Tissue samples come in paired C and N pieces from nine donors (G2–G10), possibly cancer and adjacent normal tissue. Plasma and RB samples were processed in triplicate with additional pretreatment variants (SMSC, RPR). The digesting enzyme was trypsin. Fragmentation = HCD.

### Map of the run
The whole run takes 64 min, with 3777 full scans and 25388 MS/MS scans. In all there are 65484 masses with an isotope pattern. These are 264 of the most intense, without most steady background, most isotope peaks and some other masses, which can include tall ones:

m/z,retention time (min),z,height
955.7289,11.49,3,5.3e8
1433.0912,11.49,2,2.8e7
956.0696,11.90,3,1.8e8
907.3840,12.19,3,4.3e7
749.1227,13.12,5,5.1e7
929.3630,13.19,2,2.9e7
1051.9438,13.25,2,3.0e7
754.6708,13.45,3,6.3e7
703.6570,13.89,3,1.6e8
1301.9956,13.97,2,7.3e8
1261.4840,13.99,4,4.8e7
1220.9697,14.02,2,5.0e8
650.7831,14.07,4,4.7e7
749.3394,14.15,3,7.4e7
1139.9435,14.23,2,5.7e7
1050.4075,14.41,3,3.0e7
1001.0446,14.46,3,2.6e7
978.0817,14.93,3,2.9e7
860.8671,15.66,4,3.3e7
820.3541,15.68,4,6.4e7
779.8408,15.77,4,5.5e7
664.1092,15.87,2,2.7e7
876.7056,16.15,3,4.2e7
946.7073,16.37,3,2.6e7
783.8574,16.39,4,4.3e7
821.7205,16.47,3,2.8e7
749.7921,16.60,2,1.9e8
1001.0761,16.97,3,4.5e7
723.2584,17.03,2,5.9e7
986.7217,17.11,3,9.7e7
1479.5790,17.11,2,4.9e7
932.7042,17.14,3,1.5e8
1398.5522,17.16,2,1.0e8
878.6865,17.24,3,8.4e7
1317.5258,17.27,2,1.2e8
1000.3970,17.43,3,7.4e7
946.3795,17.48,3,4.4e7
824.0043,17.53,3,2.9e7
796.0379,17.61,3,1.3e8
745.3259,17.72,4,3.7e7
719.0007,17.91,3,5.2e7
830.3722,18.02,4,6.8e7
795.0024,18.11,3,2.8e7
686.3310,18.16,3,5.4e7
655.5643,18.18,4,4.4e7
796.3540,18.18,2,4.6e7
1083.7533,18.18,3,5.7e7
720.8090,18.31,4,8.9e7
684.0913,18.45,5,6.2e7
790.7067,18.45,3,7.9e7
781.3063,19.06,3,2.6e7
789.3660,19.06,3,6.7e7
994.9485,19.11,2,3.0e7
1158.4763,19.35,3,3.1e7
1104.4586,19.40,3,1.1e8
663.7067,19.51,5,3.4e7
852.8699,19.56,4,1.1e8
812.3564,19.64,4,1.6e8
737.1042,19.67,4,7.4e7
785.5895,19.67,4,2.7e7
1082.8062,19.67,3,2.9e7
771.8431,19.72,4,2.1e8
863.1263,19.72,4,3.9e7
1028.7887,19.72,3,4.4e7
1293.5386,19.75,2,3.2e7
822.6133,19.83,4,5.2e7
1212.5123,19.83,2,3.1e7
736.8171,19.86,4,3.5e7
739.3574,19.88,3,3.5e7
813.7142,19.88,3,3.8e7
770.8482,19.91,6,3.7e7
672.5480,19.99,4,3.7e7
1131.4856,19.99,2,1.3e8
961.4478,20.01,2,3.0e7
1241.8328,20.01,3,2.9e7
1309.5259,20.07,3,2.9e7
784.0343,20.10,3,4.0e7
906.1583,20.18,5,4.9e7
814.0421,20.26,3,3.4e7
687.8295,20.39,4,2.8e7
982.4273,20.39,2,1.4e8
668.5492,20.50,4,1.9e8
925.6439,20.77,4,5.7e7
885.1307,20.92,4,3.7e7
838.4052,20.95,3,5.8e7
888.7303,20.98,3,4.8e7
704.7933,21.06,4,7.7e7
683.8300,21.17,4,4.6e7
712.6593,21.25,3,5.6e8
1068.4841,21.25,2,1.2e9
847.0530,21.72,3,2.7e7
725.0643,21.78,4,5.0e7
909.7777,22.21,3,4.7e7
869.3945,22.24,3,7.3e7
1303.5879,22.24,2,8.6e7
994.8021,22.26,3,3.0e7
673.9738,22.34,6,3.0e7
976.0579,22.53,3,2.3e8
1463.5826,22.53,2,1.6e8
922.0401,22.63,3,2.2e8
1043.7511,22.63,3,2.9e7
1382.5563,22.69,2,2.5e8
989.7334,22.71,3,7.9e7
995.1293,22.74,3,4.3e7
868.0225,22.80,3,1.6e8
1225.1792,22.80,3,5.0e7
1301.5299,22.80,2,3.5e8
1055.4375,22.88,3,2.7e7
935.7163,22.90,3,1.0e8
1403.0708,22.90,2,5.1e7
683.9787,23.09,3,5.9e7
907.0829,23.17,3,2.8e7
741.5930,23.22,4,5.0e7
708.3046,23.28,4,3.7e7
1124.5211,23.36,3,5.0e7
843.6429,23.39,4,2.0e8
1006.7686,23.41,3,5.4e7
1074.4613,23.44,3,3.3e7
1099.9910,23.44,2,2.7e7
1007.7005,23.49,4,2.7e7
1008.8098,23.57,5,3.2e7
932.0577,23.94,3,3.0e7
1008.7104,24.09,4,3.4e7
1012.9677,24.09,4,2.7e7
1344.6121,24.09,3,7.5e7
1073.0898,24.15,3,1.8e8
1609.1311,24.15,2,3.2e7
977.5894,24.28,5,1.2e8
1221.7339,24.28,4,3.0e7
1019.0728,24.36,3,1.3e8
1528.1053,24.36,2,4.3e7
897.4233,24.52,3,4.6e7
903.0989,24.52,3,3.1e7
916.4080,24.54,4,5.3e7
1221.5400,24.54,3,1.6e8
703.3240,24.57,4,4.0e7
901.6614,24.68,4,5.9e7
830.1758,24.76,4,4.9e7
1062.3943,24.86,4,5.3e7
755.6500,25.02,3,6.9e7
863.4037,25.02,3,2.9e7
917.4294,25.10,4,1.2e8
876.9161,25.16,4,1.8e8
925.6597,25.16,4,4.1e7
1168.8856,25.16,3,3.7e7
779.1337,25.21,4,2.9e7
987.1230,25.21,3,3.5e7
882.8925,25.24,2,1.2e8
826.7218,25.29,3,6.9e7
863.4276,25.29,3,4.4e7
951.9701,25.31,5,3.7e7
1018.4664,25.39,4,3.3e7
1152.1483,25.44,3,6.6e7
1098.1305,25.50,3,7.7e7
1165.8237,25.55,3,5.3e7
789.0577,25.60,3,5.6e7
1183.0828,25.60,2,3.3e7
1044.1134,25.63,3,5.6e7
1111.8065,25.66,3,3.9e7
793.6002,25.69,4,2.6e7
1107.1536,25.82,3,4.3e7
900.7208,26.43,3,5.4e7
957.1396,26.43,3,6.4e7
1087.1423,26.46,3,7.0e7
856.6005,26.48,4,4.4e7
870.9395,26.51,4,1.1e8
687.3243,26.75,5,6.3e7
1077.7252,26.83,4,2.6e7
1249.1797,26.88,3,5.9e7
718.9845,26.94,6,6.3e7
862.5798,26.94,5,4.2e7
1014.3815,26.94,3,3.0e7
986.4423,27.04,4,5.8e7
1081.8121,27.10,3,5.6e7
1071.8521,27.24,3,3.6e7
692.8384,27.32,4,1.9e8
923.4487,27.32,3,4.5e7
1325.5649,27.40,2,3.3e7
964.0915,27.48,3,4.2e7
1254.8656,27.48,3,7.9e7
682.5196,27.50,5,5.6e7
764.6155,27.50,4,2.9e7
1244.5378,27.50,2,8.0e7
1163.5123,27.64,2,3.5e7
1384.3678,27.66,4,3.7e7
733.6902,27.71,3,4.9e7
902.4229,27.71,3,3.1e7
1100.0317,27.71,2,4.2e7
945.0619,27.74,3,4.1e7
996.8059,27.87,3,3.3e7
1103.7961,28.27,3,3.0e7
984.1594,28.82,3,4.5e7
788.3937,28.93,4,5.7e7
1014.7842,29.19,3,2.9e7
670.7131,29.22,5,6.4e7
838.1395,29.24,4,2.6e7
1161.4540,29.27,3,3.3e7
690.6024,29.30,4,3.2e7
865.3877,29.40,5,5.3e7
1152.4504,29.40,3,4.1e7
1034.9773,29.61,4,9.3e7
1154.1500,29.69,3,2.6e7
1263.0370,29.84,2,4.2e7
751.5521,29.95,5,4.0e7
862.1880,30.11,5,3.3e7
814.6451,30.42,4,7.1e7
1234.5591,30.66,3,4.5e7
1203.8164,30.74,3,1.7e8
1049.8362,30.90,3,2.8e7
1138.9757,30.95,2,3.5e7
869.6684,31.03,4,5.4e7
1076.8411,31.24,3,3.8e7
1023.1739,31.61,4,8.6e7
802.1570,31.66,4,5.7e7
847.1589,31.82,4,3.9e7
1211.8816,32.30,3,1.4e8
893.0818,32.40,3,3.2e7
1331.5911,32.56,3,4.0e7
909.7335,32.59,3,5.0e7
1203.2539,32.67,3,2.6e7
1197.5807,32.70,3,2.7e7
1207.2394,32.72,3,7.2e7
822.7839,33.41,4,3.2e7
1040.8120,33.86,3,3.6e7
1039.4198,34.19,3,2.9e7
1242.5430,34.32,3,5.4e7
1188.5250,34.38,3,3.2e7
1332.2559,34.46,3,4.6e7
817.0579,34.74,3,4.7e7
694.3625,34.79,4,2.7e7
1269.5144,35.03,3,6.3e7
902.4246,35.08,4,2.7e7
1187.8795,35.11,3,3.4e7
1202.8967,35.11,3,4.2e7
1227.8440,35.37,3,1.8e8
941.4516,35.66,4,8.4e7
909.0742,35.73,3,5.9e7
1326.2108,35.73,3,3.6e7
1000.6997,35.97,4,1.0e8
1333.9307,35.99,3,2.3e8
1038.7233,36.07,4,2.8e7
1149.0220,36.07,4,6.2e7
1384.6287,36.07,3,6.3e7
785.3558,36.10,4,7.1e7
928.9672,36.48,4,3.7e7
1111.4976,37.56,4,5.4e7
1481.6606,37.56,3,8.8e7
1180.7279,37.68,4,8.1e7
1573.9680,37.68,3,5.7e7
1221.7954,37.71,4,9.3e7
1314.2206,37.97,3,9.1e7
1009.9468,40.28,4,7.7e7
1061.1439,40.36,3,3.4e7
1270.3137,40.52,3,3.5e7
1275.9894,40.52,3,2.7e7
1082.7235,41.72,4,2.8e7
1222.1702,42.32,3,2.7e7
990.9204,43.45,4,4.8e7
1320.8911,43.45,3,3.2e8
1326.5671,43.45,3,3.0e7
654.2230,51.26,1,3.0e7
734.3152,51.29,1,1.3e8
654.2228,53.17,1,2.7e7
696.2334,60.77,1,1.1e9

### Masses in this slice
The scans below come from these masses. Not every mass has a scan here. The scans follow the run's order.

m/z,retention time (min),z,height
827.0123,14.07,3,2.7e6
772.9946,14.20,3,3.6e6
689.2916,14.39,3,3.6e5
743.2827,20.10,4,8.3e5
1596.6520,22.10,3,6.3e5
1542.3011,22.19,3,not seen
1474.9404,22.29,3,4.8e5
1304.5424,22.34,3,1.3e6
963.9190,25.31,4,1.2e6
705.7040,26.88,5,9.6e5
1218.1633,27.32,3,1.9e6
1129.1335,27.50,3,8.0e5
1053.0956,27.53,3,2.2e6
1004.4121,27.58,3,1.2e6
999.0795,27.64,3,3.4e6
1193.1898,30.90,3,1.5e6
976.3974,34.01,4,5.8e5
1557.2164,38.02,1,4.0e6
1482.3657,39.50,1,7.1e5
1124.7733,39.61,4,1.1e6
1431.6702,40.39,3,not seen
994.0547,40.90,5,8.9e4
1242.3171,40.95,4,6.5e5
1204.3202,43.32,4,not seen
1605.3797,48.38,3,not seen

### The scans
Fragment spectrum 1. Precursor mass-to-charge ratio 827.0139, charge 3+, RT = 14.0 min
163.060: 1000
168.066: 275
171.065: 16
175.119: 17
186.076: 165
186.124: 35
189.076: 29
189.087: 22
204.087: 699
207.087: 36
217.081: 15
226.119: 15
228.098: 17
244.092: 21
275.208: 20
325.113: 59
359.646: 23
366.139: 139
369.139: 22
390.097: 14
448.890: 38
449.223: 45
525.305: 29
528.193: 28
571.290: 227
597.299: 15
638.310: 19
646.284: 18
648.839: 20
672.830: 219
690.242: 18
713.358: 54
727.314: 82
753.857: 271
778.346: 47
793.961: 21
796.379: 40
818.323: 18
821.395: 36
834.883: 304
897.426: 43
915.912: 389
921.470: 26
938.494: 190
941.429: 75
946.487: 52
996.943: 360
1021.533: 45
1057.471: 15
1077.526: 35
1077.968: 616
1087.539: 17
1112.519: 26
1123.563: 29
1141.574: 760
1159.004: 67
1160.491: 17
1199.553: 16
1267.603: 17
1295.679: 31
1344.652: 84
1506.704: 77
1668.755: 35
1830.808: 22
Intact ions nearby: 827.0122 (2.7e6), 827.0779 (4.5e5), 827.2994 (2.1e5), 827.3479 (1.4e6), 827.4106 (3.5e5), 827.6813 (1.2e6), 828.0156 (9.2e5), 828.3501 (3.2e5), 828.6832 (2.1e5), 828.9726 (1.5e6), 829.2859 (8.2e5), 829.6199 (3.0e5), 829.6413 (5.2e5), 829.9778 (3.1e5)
Ranked matches: {"GIN(+1540.53)ESYKK": 0.90}
Assignments: HexNAc-2H2O (168.066), HexNAc-H2O (186.076), int ES-CO (189.087), HexNAc (204.087), int ES (217.081), int NE (244.092), y2 (275.208), HexHexNAc (366.139), Y2 3+ (448.890), Y2 3+ isotope (449.223), y4 (525.305), Hex2HexNAc (528.193), Y1 2+ (571.290), b6-H2O (646.284), Y2 2+ (672.830), Y3 2+ (753.857), Y4 2+ (834.883), Y5 2+ (915.912), Y0 (938.494), Y1 (1141.574), Y2 (1344.652), Y3 (1506.704), Y4 (1668.755), Y5 (1830.808)

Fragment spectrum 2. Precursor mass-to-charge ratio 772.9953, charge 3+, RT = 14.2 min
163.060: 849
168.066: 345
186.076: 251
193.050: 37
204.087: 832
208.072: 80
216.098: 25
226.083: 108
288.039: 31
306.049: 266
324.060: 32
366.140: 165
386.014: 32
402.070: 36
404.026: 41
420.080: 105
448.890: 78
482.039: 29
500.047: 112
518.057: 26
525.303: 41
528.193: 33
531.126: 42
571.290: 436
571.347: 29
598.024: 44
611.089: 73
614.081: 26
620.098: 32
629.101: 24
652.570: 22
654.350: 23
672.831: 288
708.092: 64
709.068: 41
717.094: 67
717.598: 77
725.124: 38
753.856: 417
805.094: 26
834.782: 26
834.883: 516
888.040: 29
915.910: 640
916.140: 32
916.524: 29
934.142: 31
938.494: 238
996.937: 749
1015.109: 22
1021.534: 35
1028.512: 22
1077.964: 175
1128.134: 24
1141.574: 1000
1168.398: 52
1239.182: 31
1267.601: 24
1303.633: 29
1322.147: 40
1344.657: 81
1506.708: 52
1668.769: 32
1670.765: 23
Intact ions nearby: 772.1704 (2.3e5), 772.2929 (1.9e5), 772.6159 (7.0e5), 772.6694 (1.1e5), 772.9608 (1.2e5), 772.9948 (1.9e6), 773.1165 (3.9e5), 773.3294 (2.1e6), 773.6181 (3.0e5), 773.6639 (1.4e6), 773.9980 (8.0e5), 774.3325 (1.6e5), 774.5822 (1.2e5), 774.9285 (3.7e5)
Ranked matches: {"GIN(+1378.48)ESYKK": 0.90}
Assignments: HexNAc-2H2O (168.066), HexNAc-H2O (186.076), HexNAc (204.087), HexHexNAc (366.140), Y2 3+ (448.890), y4 (525.303), Hex2HexNAc (528.193), Y1 2+ (571.290), y5 (654.350), Y2 2+ (672.831), Y3 2+ (753.856), Y4 2+ (834.883), Y5 2+ (915.910), Y0 (938.494), Y1 (1141.574), Y2 (1344.657), Y3 (1506.708), Y4 (1668.769)

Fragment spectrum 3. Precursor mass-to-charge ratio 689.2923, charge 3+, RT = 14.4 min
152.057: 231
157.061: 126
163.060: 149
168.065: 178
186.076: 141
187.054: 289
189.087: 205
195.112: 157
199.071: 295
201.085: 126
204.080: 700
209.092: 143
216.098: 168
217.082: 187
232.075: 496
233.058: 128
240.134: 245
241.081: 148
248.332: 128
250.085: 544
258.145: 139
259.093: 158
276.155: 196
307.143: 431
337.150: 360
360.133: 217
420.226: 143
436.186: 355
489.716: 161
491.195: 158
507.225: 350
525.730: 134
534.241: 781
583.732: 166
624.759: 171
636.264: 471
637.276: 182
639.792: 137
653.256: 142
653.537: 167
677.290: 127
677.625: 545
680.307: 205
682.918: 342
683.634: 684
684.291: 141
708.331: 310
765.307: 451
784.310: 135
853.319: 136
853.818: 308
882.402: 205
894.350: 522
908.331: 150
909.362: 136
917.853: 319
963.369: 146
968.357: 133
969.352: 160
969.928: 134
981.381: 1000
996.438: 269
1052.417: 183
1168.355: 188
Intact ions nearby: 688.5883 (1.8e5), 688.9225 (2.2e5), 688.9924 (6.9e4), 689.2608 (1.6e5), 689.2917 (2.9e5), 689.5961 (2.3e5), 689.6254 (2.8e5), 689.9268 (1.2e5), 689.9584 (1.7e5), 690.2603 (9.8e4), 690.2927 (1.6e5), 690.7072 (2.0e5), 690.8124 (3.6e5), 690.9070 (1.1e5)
Ranked matches: {"EPQKNESSNASEEEAC(+57.02)EK": 0.99}
Assignments: b2-H2O (209.092), y2-H2O (258.145), y2 (276.155), b3-H2O (337.150), y3 (436.186), y8 2+ (491.195), y4 (507.225), b10-H2O 2+ (534.241), y10 2+ (583.732), y5 (636.264), b6-H2O (708.331), y6 (765.307), b8-H2O (882.402), y7 (894.350), y8-H2O (963.369), y8 (981.381), b9-H2O (996.438), y9 (1052.417)

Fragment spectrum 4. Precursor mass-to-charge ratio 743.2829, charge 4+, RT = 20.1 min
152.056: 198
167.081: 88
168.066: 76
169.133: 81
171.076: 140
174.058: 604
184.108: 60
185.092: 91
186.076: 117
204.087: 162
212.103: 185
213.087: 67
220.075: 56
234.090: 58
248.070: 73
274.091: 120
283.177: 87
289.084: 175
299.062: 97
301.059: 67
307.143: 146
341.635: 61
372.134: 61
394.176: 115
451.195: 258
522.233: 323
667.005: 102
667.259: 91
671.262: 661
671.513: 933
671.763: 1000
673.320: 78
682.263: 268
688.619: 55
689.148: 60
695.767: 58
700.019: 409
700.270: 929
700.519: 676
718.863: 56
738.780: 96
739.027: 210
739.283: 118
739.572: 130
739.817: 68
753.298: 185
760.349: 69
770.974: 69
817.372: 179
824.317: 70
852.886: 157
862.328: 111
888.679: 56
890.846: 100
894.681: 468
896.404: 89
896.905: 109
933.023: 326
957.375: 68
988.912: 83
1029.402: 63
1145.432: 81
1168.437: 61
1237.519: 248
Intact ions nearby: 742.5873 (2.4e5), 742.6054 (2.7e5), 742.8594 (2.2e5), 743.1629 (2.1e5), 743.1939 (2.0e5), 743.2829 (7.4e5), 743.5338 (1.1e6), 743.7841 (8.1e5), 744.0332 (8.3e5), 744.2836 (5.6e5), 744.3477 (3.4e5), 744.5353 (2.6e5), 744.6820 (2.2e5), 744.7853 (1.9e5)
Ranked matches: {"(+42.01)-MDPNC(+57.02)SC(+57.02)AAGVSC(+57.02)TC(+57.02)ASSC(+57.02)KC(+57.02)KEC(+57.02)K": 0.90}
Assignments: b1 (174.058), b2 (289.084), y2 (307.143), int PNC(+57.02) (372.134), y23 4+ (671.262), y23 4+ isotope (671.513), y23 4+ 2nd isotope (671.763), y18 3+ (688.619), y24 4+ (700.019), y24 4+ isotope (700.270), y24 4+ 2nd isotope (700.519), precursor-H2O 4+ (738.780), precursor-NH3 4+ (739.027), precursor-NH3 4+ isotope (739.283), y20 3+ (770.974), y21 3+ (824.317), y22 3+ (862.328), y23 3+ (894.681), y24 3+ (933.023)

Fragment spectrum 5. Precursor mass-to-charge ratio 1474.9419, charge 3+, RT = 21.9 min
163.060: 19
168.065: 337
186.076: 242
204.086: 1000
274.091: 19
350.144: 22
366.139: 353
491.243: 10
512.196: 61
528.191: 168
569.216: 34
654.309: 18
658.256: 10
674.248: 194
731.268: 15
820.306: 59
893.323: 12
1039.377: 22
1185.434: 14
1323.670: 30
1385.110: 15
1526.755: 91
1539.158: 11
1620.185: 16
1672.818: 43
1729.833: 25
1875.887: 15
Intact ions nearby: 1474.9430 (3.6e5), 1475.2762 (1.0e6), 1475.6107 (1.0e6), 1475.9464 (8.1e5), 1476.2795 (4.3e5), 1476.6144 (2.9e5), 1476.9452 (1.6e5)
Ranked matches: {"IVNETLYENTK, glycosylated (about 3098 Da of glycan, composition uncertain), taking the precursor as the M+1 isotope peak": 0.90}
Assignments: HexNAc-2H2O (168.065), HexNAc-H2O (186.076), HexNAc (204.086), NeuAc-H2O (274.091), HexHexNAc (366.139), y4 (491.243), HexHexNAcFuc (512.196), Hex2HexNAc (528.191), y5 (654.309), Y0 (1323.670), Y1 (1526.755), Y1+Fuc (1672.818), Y2 (1729.833), Y2+Fuc (1875.887)

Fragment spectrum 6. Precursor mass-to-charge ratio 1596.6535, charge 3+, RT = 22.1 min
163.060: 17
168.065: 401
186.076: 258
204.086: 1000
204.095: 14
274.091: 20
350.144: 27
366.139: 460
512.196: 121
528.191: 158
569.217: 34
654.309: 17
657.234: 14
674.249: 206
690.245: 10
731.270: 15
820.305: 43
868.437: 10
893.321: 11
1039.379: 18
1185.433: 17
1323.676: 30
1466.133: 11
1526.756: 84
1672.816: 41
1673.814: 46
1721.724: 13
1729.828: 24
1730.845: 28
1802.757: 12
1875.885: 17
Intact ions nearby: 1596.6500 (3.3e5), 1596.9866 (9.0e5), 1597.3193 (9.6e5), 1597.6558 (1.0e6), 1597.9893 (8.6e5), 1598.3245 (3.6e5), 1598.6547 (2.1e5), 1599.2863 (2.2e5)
Ranked matches: {"IVNETLYENTK carrying about 3463 Da of N-glycan of unsettled composition, taking the precursor as the M+1 isotope peak": 0.90}
Assignments: HexNAc-2H2O (168.065), HexNAc-H2O (186.076), HexNAc (204.086), NeuAc-H2O (274.091), HexHexNAc (366.139), HexHexNAcFuc (512.196), Hex2HexNAc (528.191), y5 (654.309), HexHexNAcNeuAc (657.234), y7 (868.437), Y0 (1323.676), Y1 (1526.756), Y1+Fuc (1672.816), Y1+Fuc isotope (1673.814), Y2 (1729.828), Y2 isotope (1730.845), Y2+Fuc (1875.885)

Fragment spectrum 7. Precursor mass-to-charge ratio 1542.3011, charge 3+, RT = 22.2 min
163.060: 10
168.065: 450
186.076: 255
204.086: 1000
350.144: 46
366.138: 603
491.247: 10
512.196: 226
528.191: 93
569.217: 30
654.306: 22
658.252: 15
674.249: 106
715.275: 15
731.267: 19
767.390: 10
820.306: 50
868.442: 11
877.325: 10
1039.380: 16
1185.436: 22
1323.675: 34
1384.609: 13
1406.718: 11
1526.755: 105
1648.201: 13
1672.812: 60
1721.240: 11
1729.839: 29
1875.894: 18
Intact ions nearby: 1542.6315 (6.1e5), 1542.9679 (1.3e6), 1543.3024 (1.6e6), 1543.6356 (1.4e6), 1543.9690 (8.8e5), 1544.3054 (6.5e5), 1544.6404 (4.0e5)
Ranked matches: {"IVNETLYENTK, glycosylated (about 3301 Da of glycan, composition uncertain)": 0.90}
Assignments: HexNAc-2H2O (168.065), HexNAc-H2O (186.076), HexNAc (204.086), HexHexNAc (366.138), y4 (491.247), HexHexNAcFuc (512.196), Hex2HexNAc (528.191), y5 (654.306), y6 (767.390), y7 (868.442), Y0 (1323.675), Y1 (1526.755), Y1+Fuc (1672.812), Y2 (1729.839), Y2+Fuc (1875.894)

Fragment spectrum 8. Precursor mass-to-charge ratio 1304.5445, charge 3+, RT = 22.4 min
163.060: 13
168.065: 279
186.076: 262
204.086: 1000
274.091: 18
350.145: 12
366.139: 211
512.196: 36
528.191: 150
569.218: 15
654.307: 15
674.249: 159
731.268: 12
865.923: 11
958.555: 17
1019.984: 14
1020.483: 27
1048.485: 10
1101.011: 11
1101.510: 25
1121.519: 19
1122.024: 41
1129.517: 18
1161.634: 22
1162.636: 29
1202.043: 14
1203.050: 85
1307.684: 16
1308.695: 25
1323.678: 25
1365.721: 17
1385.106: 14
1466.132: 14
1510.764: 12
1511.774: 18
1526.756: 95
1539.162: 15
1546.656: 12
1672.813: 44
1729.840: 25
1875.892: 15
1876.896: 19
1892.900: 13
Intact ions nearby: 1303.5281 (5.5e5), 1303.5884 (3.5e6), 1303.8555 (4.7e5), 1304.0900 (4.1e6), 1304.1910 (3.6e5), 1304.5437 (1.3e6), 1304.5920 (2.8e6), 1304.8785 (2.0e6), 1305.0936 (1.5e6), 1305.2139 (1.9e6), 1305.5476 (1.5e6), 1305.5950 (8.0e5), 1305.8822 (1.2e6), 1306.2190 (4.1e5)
Ranked matches: unassigned

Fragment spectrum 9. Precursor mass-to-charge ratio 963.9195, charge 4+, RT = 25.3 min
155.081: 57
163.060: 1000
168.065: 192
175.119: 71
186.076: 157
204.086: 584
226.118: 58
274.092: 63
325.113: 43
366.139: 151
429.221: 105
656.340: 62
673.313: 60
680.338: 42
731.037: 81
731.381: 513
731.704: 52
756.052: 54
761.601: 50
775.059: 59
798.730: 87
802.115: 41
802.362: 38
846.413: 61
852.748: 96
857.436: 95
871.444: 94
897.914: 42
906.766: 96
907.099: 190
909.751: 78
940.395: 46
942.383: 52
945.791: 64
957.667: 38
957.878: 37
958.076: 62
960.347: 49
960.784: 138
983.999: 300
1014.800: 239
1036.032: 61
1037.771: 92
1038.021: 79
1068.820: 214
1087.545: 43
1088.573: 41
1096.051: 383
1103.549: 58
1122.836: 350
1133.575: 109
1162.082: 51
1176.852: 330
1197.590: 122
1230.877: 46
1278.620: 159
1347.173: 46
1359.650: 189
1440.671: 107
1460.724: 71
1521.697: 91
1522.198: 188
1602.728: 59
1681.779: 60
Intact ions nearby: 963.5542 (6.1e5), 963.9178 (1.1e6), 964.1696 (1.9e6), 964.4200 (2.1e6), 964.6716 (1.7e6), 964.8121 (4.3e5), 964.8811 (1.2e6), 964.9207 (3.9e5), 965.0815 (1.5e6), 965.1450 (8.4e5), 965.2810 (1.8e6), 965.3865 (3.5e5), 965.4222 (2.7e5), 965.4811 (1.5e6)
Ranked matches: {"IRIN(+1864.63)TTADEKDPTNPFR": 0.90}
Assignments: HexNAc-2H2O (168.065), y1 (175.119), HexNAc-H2O (186.076), HexNAc (204.086), HexHexNAc (366.139), Y4 4+ (680.338), Y1 3+ (731.037), y6 (731.381), Y2 3+ (798.730), y7 (846.413), Y3 3+ (852.748), Y4 3+ (906.766), Y4 3+ isotope (907.099), Y5 3+ (960.784), Y1 2+ (1096.051), y9 (1103.549), Y2 2+ (1197.590), Y3 2+ (1278.620), Y4 2+ (1359.650), Y5 2+ (1440.671)

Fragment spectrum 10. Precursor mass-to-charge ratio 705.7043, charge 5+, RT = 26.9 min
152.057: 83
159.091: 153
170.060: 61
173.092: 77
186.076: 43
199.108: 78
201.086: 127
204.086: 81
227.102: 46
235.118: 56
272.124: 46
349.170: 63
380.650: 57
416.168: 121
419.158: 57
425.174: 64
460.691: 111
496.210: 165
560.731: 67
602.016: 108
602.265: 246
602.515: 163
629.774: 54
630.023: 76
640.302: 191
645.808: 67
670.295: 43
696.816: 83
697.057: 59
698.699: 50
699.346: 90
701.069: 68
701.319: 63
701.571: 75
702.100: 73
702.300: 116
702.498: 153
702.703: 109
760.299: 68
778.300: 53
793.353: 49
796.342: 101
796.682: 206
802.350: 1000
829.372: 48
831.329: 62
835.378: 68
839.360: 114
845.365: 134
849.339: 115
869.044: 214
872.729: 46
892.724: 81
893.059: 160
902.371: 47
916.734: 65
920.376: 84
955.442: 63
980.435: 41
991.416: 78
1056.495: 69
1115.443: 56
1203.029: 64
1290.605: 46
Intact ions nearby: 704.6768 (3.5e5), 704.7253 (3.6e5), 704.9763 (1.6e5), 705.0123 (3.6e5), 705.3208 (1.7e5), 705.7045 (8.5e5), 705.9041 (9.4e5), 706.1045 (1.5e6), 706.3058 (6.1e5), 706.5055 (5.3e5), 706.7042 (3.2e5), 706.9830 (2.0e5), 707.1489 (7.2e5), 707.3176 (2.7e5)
Ranked matches: {"MGTESQGSAAAEPEDDSFHWTPHTSVEPGHSDK": 0.90}
Assignments: Imm-W (159.091), int AE-CO (173.092), int TP (199.108), int AE (201.086), int EP (227.102), int PH (235.118), int AAE (272.124), y3 (349.170), b4 (419.158), y6 (640.302), y12 2+ (645.808), precursor-H2O 5+ (702.100), precursor-NH3 5+ (702.300), precursor-NH3 5+ isotope (702.498), precursor-NH3 5+ 2nd isotope (702.703), b8-H2O (760.299), b8 (778.300), y21 3+ (802.350), b9-H2O (831.329), y22 3+ (845.365), b9 (849.339), y23 3+ (869.044), y24 3+ (892.724), y24 3+ isotope (893.059), b10-H2O (902.371), b10 (920.376), y9 (955.442), b11 (991.416), y10 (1056.495), y21 2+ (1203.029), y12 (1290.605)

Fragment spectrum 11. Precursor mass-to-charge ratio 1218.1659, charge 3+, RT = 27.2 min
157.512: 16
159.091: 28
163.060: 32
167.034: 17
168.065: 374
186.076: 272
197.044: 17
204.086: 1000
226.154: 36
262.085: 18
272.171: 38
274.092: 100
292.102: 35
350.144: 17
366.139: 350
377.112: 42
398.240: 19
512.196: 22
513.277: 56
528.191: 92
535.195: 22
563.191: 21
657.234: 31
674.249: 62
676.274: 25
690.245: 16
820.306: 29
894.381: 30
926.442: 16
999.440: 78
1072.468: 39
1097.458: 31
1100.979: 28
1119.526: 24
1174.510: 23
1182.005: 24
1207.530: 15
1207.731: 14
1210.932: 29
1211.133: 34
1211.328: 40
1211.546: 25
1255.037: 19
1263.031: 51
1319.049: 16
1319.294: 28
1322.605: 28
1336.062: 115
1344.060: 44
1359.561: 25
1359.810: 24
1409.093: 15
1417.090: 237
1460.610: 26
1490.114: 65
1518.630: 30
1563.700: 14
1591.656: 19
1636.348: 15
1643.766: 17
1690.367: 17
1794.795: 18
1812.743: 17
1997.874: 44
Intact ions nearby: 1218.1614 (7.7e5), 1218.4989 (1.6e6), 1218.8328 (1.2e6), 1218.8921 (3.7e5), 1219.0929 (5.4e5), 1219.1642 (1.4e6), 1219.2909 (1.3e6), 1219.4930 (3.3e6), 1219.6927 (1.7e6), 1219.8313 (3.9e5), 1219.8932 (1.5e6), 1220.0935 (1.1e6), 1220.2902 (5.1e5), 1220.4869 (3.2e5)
Ranked matches: {"TC(+57.02)DWLPKPNMSASC(+57.02)K plus an N-glycan near 1858 Da; its composition is open": 0.90}
Assignments: Imm-W (159.091), HexNAc-2H2O (168.065), HexNAc-H2O (186.076), HexNAc (204.086), int PK (226.154), b2 (262.085), HexHexNAc (366.139), b3 (377.112), HexHexNAcFuc (512.196), Hex2HexNAc (528.191), a4 (535.195), b4 (563.191), b5 (676.274), y8 (894.381), Y1 2+ (999.440), Y1+Fuc 2+ (1072.468), Y2 2+ (1100.979), y10 (1119.526), Y3 2+ (1182.005), Y4 2+ (1263.031), Y5 2+ (1344.060), Y0 (1794.795), Y1 (1997.874)

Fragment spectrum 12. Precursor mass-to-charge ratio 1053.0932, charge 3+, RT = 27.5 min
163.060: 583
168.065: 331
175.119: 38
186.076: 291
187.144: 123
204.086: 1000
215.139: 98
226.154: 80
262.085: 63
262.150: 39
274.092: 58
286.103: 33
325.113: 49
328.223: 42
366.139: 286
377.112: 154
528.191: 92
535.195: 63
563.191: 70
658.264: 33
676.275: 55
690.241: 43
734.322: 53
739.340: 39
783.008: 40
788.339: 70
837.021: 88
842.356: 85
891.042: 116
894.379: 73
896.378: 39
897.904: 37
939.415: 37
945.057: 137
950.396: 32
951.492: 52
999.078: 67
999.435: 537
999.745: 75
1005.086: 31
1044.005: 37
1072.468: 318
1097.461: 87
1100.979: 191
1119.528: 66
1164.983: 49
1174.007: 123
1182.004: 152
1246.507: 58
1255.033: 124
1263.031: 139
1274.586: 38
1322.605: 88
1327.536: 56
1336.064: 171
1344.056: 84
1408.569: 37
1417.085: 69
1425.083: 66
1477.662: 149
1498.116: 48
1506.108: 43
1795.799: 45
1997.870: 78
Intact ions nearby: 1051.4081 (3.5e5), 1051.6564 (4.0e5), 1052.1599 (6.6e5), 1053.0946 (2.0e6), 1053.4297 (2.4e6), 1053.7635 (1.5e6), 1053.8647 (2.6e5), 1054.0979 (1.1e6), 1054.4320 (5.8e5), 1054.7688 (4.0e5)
Ranked matches: {"TC(+57.02)DWLPKPNMSASC(+57.02)K with an N-glycan of about 1362 Da, composition not settled": 0.90}
Assignments: HexNAc-2H2O (168.065), HexNAc-H2O (186.076), HexNAc (204.086), int PK (226.154), b2 (262.085), HexHexNAc (366.139), b3 (377.112), Hex2HexNAc (528.191), a4 (535.195), b4 (563.191), b5-H2O (658.264), b5 (676.275), Y2 3+ (734.322), Y2+Fuc 3+ (783.008), Y3 3+ (788.339), Y4 3+ (842.356), y8 (894.379), Y5 3+ (896.378), Y0 2+ (897.904), Y1 2+ (999.435), Y1+Fuc 2+ (1072.468), Y2 2+ (1100.979), y10 (1119.528), Y2+Fuc 2+ (1174.007), Y3 2+ (1182.004), Y4 2+ (1263.031), Y5 2+ (1344.056), Y1 (1997.870)

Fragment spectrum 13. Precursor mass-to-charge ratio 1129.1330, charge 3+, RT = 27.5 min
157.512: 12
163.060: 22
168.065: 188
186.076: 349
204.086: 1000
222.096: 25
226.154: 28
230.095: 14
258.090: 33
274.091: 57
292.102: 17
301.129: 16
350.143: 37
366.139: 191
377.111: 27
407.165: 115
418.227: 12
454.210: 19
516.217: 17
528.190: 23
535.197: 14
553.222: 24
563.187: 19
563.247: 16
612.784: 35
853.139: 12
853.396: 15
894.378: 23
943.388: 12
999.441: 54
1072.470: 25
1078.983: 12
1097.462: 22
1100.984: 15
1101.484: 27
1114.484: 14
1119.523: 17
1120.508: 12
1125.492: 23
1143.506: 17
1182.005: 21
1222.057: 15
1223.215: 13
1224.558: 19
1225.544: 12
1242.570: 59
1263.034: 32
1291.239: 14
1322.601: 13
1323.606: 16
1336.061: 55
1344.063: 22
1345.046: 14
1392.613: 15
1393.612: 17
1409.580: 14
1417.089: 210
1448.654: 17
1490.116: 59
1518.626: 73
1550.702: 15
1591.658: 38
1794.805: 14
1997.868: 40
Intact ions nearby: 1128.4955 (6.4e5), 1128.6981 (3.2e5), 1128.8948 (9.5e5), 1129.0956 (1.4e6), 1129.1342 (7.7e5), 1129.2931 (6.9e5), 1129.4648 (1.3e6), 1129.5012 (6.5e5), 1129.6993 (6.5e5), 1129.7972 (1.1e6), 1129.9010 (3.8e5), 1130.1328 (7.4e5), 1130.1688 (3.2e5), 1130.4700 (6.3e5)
Ranked matches: {"TC(+57.02)DWLPKPNMSASC(+57.02)K with an N-glycan of about 1591 Da, composition not settled": 0.90}
Assignments: HexNAc-2H2O (168.065), HexNAc-H2O (186.076), HexNAc (204.086), int PK (226.154), HexHexNAc (366.139), b3 (377.111), Hex2HexNAc (528.190), a4 (535.197), b4 (563.187), y8 (894.378), Y1 2+ (999.441), Y1+Fuc 2+ (1072.470), Y2 2+ (1100.984), Y2 2+ isotope (1101.484), y10 (1119.523), Y3 2+ (1182.005), b10-H2O (1225.544), Y4 2+ (1263.034), Y5 2+ (1344.063), Y0 (1794.805), Y1 (1997.868)

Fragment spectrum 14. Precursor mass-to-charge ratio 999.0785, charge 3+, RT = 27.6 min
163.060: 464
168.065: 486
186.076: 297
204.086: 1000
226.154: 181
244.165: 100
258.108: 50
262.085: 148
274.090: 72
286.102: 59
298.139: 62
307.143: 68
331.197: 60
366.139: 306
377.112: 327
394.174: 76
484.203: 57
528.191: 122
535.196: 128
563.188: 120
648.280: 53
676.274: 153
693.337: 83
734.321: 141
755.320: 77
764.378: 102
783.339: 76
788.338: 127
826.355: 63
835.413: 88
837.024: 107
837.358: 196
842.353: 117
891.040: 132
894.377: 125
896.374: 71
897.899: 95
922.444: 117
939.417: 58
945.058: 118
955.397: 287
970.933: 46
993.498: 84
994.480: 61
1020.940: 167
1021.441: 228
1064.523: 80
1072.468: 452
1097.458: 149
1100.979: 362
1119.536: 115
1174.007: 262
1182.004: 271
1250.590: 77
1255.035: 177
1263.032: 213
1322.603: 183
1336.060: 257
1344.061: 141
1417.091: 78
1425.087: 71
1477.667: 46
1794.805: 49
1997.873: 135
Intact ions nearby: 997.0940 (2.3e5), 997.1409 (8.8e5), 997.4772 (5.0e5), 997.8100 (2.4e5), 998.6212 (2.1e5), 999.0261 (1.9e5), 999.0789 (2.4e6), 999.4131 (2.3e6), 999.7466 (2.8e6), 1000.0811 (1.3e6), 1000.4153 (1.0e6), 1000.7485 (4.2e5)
Ranked matches: {"TC(+57.02)DWLPKPN(+1200.43)MSASC(+57.02)K": 0.90}
Assignments: HexNAc-2H2O (168.065), HexNAc-H2O (186.076), HexNAc (204.086), int PK (226.154), b2 (262.085), y2 (307.143), HexHexNAc (366.139), b3 (377.112), y3 (394.174), Hex2HexNAc (528.191), a4 (535.196), b4 (563.188), a5 (648.280), b5 (676.274), Y2 3+ (734.321), b6-H2O (755.320), Y3 3+ (788.338), Y4 3+ (842.353), y8 (894.377), Y5 3+ (896.374), Y0 2+ (897.899), Y1+Fuc 2+ (1072.468), Y2 2+ (1100.979), Y2+Fuc 2+ (1174.007), Y3 2+ (1182.004), Y4 2+ (1263.032), Y5 2+ (1344.061), Y0 (1794.805), Y1 (1997.873)

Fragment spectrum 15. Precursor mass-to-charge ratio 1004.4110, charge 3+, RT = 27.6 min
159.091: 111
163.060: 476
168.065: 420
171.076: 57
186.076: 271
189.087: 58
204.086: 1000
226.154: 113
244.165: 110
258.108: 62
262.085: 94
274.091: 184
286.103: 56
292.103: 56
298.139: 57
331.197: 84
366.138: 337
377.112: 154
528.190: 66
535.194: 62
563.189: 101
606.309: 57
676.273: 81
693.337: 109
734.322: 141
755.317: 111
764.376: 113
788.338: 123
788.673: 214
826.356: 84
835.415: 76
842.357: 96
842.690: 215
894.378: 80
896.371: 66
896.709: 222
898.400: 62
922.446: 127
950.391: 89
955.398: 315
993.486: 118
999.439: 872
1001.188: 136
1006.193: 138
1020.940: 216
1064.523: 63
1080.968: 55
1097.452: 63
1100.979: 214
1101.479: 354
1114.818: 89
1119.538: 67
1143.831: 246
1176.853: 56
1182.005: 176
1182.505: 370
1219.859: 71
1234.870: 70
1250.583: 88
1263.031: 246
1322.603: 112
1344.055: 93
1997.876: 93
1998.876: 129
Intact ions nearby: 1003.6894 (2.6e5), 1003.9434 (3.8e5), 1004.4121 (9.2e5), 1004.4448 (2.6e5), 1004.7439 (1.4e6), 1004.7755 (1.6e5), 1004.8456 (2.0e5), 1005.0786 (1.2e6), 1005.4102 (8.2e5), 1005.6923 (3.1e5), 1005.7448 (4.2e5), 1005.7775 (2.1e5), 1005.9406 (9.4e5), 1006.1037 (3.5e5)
Ranked matches: {"TC(+57.02)DWLPKPNMSASC(+57.02)K plus an N-glycan near 1216 Da; its composition is open": 0.90}
Assignments: Imm-W (159.091), HexNAc-2H2O (168.065), HexNAc-H2O (186.076), HexNAc (204.086), int PK (226.154), b2 (262.085), HexHexNAc (366.138), b3 (377.112), Hex2HexNAc (528.190), a4 (535.194), b4 (563.189), b5 (676.273), Y2 3+ (734.322), b6-H2O (755.317), Y3 3+ (788.338), Y3 3+ isotope (788.673), Y4 3+ (842.357), Y4 3+ isotope (842.690), y8 (894.378), Y5 3+ (896.371), Y1 2+ (999.439), Y2 2+ (1100.979), Y2 2+ isotope (1101.479), Y3 2+ (1182.005), Y3 2+ isotope (1182.505), Y4 2+ (1263.031), Y5 2+ (1344.055), Y1 (1997.876), Y1 isotope (1998.876)

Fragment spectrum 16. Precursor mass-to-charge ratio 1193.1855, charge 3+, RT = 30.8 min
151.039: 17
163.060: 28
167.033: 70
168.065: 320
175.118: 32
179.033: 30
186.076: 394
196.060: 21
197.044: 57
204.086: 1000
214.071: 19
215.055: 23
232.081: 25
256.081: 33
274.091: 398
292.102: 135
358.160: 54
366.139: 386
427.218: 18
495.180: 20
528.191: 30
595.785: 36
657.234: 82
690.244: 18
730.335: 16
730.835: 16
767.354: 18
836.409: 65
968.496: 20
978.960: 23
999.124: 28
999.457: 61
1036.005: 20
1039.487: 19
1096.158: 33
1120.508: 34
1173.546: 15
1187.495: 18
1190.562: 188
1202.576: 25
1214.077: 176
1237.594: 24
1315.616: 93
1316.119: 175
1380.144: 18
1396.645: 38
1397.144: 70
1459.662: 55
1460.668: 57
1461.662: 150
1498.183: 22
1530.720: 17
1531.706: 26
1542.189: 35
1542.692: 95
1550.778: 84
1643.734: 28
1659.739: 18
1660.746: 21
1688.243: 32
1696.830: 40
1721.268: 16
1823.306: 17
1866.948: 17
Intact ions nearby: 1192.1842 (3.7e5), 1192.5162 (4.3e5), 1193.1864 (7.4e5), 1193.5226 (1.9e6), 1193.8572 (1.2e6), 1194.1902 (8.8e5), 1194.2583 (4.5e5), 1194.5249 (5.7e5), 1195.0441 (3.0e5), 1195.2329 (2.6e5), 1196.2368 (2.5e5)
Ranked matches: unassigned

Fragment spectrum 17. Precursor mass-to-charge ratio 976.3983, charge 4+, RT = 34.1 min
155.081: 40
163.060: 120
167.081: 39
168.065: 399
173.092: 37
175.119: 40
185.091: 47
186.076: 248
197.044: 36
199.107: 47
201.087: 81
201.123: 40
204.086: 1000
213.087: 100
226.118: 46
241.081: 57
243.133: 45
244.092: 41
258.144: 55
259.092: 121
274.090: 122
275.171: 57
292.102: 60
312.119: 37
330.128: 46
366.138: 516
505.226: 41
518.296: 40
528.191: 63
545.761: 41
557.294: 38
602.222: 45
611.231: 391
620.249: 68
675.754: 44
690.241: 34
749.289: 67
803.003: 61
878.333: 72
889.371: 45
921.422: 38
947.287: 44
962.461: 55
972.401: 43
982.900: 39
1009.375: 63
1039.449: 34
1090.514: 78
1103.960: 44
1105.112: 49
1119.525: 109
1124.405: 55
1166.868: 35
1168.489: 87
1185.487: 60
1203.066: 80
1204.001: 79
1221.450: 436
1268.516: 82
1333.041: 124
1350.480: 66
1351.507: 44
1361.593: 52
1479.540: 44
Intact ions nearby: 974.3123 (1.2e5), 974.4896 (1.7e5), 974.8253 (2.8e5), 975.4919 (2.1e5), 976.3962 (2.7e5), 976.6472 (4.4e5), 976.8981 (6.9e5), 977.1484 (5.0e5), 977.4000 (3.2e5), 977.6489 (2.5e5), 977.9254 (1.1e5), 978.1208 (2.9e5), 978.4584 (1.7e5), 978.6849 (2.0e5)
Ranked matches: not identified

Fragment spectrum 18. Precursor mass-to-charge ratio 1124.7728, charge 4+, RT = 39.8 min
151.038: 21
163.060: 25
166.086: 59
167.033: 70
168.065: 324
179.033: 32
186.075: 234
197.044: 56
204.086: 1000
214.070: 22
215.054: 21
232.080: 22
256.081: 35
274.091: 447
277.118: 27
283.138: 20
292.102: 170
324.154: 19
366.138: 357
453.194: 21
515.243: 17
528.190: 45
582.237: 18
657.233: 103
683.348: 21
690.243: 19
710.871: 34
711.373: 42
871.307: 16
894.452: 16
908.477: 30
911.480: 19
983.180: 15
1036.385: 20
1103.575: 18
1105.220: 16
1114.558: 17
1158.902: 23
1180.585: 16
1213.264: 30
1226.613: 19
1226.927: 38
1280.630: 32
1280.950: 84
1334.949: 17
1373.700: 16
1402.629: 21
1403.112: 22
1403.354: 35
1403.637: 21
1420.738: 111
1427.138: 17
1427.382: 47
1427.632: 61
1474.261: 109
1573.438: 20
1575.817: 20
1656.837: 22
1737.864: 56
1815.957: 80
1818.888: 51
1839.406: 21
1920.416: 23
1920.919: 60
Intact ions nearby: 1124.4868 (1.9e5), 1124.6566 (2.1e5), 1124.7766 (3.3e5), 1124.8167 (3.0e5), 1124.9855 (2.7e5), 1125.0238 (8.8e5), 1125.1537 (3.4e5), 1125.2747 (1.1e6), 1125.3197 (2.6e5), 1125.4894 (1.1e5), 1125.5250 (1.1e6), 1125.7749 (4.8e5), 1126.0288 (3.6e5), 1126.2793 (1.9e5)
Ranked matches: {"IADTN(+1751.62)ITSIPQGLPPSLTELHLDGNK": 0.90}
Assignments: HexNAc-2H2O (168.065), HexNAc-H2O (186.075), HexNAc (204.086), NeuAc-H2O (274.091), int PQG (283.138), NeuAc (292.102), HexHexNAc (366.138), b5 (515.243), Hex2HexNAc (528.190), HexHexNAcNeuAc (657.233), y6 (683.348), y13 2+ (710.871), y13 2+ isotope (711.373), y17 2+ (908.477), b9-H2O (911.480), Y1 3+ (983.180), Y4 3+ (1158.902), y13 (1420.738), Y1 2+ (1474.261), Y3 2+ (1656.837), Y4 2+ (1737.864), y17 (1815.957), Y5 2+ (1818.888)

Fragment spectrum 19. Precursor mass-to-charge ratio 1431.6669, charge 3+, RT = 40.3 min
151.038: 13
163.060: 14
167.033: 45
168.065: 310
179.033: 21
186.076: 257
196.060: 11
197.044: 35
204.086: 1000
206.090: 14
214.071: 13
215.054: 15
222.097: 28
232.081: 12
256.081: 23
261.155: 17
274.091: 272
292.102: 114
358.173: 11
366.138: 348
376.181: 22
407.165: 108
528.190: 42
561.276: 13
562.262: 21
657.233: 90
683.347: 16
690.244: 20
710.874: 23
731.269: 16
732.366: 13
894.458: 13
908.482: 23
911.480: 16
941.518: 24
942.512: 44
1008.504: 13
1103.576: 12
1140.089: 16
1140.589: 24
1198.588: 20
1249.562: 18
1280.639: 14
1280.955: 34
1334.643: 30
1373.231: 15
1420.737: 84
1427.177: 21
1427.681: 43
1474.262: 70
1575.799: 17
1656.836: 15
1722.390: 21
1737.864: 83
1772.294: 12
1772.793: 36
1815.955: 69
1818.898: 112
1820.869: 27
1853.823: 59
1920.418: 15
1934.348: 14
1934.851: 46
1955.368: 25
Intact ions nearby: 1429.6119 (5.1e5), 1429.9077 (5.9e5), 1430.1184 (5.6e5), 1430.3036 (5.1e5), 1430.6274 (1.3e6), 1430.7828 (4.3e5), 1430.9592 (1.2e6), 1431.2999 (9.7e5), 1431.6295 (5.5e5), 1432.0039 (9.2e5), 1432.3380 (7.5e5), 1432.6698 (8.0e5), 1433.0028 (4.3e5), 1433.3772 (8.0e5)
Ranked matches: unassigned

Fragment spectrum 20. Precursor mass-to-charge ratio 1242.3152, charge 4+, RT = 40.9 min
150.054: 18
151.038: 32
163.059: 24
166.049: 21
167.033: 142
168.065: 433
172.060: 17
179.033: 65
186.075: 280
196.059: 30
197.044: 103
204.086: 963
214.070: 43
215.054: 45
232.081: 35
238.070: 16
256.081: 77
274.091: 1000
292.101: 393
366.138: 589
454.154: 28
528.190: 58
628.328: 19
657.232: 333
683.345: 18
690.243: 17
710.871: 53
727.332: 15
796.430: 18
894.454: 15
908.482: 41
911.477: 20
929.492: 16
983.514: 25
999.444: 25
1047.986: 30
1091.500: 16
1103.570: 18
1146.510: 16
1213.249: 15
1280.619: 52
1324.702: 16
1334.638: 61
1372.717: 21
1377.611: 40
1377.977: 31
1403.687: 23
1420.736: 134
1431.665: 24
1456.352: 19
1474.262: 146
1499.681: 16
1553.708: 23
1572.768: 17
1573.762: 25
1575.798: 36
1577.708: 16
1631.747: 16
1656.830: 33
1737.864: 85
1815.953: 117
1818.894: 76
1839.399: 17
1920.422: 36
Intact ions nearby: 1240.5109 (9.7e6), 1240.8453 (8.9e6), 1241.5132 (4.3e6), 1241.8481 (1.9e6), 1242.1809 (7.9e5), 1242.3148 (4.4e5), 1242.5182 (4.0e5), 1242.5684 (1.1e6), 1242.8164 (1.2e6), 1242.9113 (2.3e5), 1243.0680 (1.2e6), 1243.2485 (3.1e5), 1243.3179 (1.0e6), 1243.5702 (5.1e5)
Ranked matches: {"IADTNITSIPQGLPPSLTELHLDGNK carrying about 2222 Da of N-glycan of unsettled composition": 0.90}
Assignments: HexNAc-2H2O (168.065), HexNAc-H2O (186.075), HexNAc (204.086), NeuAc-H2O (274.091), NeuAc (292.101), HexHexNAc (366.138), Hex2HexNAc (528.190), b6 (628.328), HexHexNAcNeuAc (657.232), y6 (683.345), y13 2+ (710.871), y7 (796.430), y17 2+ (908.482), b9-H2O (911.477), b9 (929.492), b13 (1324.702), Y0 2+ (1372.717), y13 (1420.736), Y1 2+ (1474.262), Y2 2+ (1575.798), Y3 2+ (1656.830), Y4 2+ (1737.864), y17 (1815.953), Y5 2+ (1818.894)

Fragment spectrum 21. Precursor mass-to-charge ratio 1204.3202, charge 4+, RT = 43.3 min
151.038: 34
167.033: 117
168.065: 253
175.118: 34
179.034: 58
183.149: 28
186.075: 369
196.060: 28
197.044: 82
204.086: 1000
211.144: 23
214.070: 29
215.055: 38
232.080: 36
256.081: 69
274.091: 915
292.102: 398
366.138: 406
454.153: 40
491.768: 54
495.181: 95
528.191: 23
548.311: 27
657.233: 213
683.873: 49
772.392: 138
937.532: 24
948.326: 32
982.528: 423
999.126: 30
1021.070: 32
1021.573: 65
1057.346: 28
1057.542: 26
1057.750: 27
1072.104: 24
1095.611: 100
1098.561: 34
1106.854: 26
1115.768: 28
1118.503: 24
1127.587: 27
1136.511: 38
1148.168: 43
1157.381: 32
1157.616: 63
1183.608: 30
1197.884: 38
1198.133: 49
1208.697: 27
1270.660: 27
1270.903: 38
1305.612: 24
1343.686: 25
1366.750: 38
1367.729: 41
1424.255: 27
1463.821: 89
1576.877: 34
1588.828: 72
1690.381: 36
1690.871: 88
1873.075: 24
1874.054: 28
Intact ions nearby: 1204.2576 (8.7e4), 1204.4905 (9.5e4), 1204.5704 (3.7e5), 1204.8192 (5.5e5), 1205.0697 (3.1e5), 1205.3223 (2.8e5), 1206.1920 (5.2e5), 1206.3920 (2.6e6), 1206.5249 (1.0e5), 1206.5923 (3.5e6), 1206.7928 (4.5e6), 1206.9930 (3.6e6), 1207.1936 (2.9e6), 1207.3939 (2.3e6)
Ranked matches: no peptide assigned

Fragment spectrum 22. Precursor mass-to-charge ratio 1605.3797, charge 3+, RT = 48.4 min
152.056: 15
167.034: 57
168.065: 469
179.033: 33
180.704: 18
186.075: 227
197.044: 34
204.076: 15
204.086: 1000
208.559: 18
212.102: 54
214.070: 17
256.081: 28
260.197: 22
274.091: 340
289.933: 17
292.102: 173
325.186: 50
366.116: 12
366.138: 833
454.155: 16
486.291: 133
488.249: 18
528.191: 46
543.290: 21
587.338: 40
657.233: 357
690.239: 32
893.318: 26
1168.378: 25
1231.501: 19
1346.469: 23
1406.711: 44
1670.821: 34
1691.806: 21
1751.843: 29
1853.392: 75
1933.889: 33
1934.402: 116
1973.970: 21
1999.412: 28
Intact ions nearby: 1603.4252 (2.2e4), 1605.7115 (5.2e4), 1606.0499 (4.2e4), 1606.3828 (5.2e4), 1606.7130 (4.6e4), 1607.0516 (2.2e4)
Ranked matches: unknown

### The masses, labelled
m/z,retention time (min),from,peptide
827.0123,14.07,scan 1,GIN(+1540.53)ESYKK
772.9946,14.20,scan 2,GIN(+1378.48)ESYKK
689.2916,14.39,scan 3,EPQKNESSNASEEEAC(+57.02)EK
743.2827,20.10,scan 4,(+42.01)-MDPNC(+57.02)SC(+57.02)AAGVSC(+57.02)TC(+57.02)ASSC(+57.02)KC(+57.02)KEC(+57.02)K
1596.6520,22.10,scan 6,"IVNETLYENTK plus an N-glycan near 3463 Da; its composition is open, taking the precursor as the M+1 isotope peak"
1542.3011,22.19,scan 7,IVNETLYENTK plus an N-glycan near 3301 Da; its composition is open
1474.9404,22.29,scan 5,"IVNETLYENTK plus an N-glycan near 3098 Da; its composition is open, taking the precursor as the M+1 isotope peak"
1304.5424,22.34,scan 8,unknown
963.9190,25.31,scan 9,IRIN(+1864.63)TTADEKDPTNPFR
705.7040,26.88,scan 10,MGTESQGSAAAEPEDDSFHWTPHTSVEPGHSDK
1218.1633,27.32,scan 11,"TC(+57.02)DWLPKPNMSASC(+57.02)K with an N-glycan of about 1858 Da, composition not settled"
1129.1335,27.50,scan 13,TC(+57.02)DWLPKPNMSASC(+57.02)K plus an N-glycan near 1591 Da; its composition is open
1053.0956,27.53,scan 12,"TC(+57.02)DWLPKPNMSASC(+57.02)K with an N-glycan of about 1362 Da, composition not settled"
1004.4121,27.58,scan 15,"TC(+57.02)DWLPKPNMSASC(+57.02)K with an N-glycan of about 1216 Da, composition not settled"
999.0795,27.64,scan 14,TC(+57.02)DWLPKPN(+1200.43)MSASC(+57.02)K
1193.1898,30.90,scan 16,unknown
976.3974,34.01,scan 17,unknown
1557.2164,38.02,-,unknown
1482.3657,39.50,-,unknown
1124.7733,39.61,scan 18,IADTN(+1751.62)ITSIPQGLPPSLTELHLDGNK
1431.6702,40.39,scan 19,unknown
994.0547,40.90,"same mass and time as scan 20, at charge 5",IADTNITSIPQGLPPSLTELHLDGNK carrying about 2222 Da of N-glycan of unsettled composition
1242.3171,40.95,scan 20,"IADTNITSIPQGLPPSLTELHLDGNK with an N-glycan of about 2222 Da, composition not settled"
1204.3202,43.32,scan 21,unknown
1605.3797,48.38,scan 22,unknown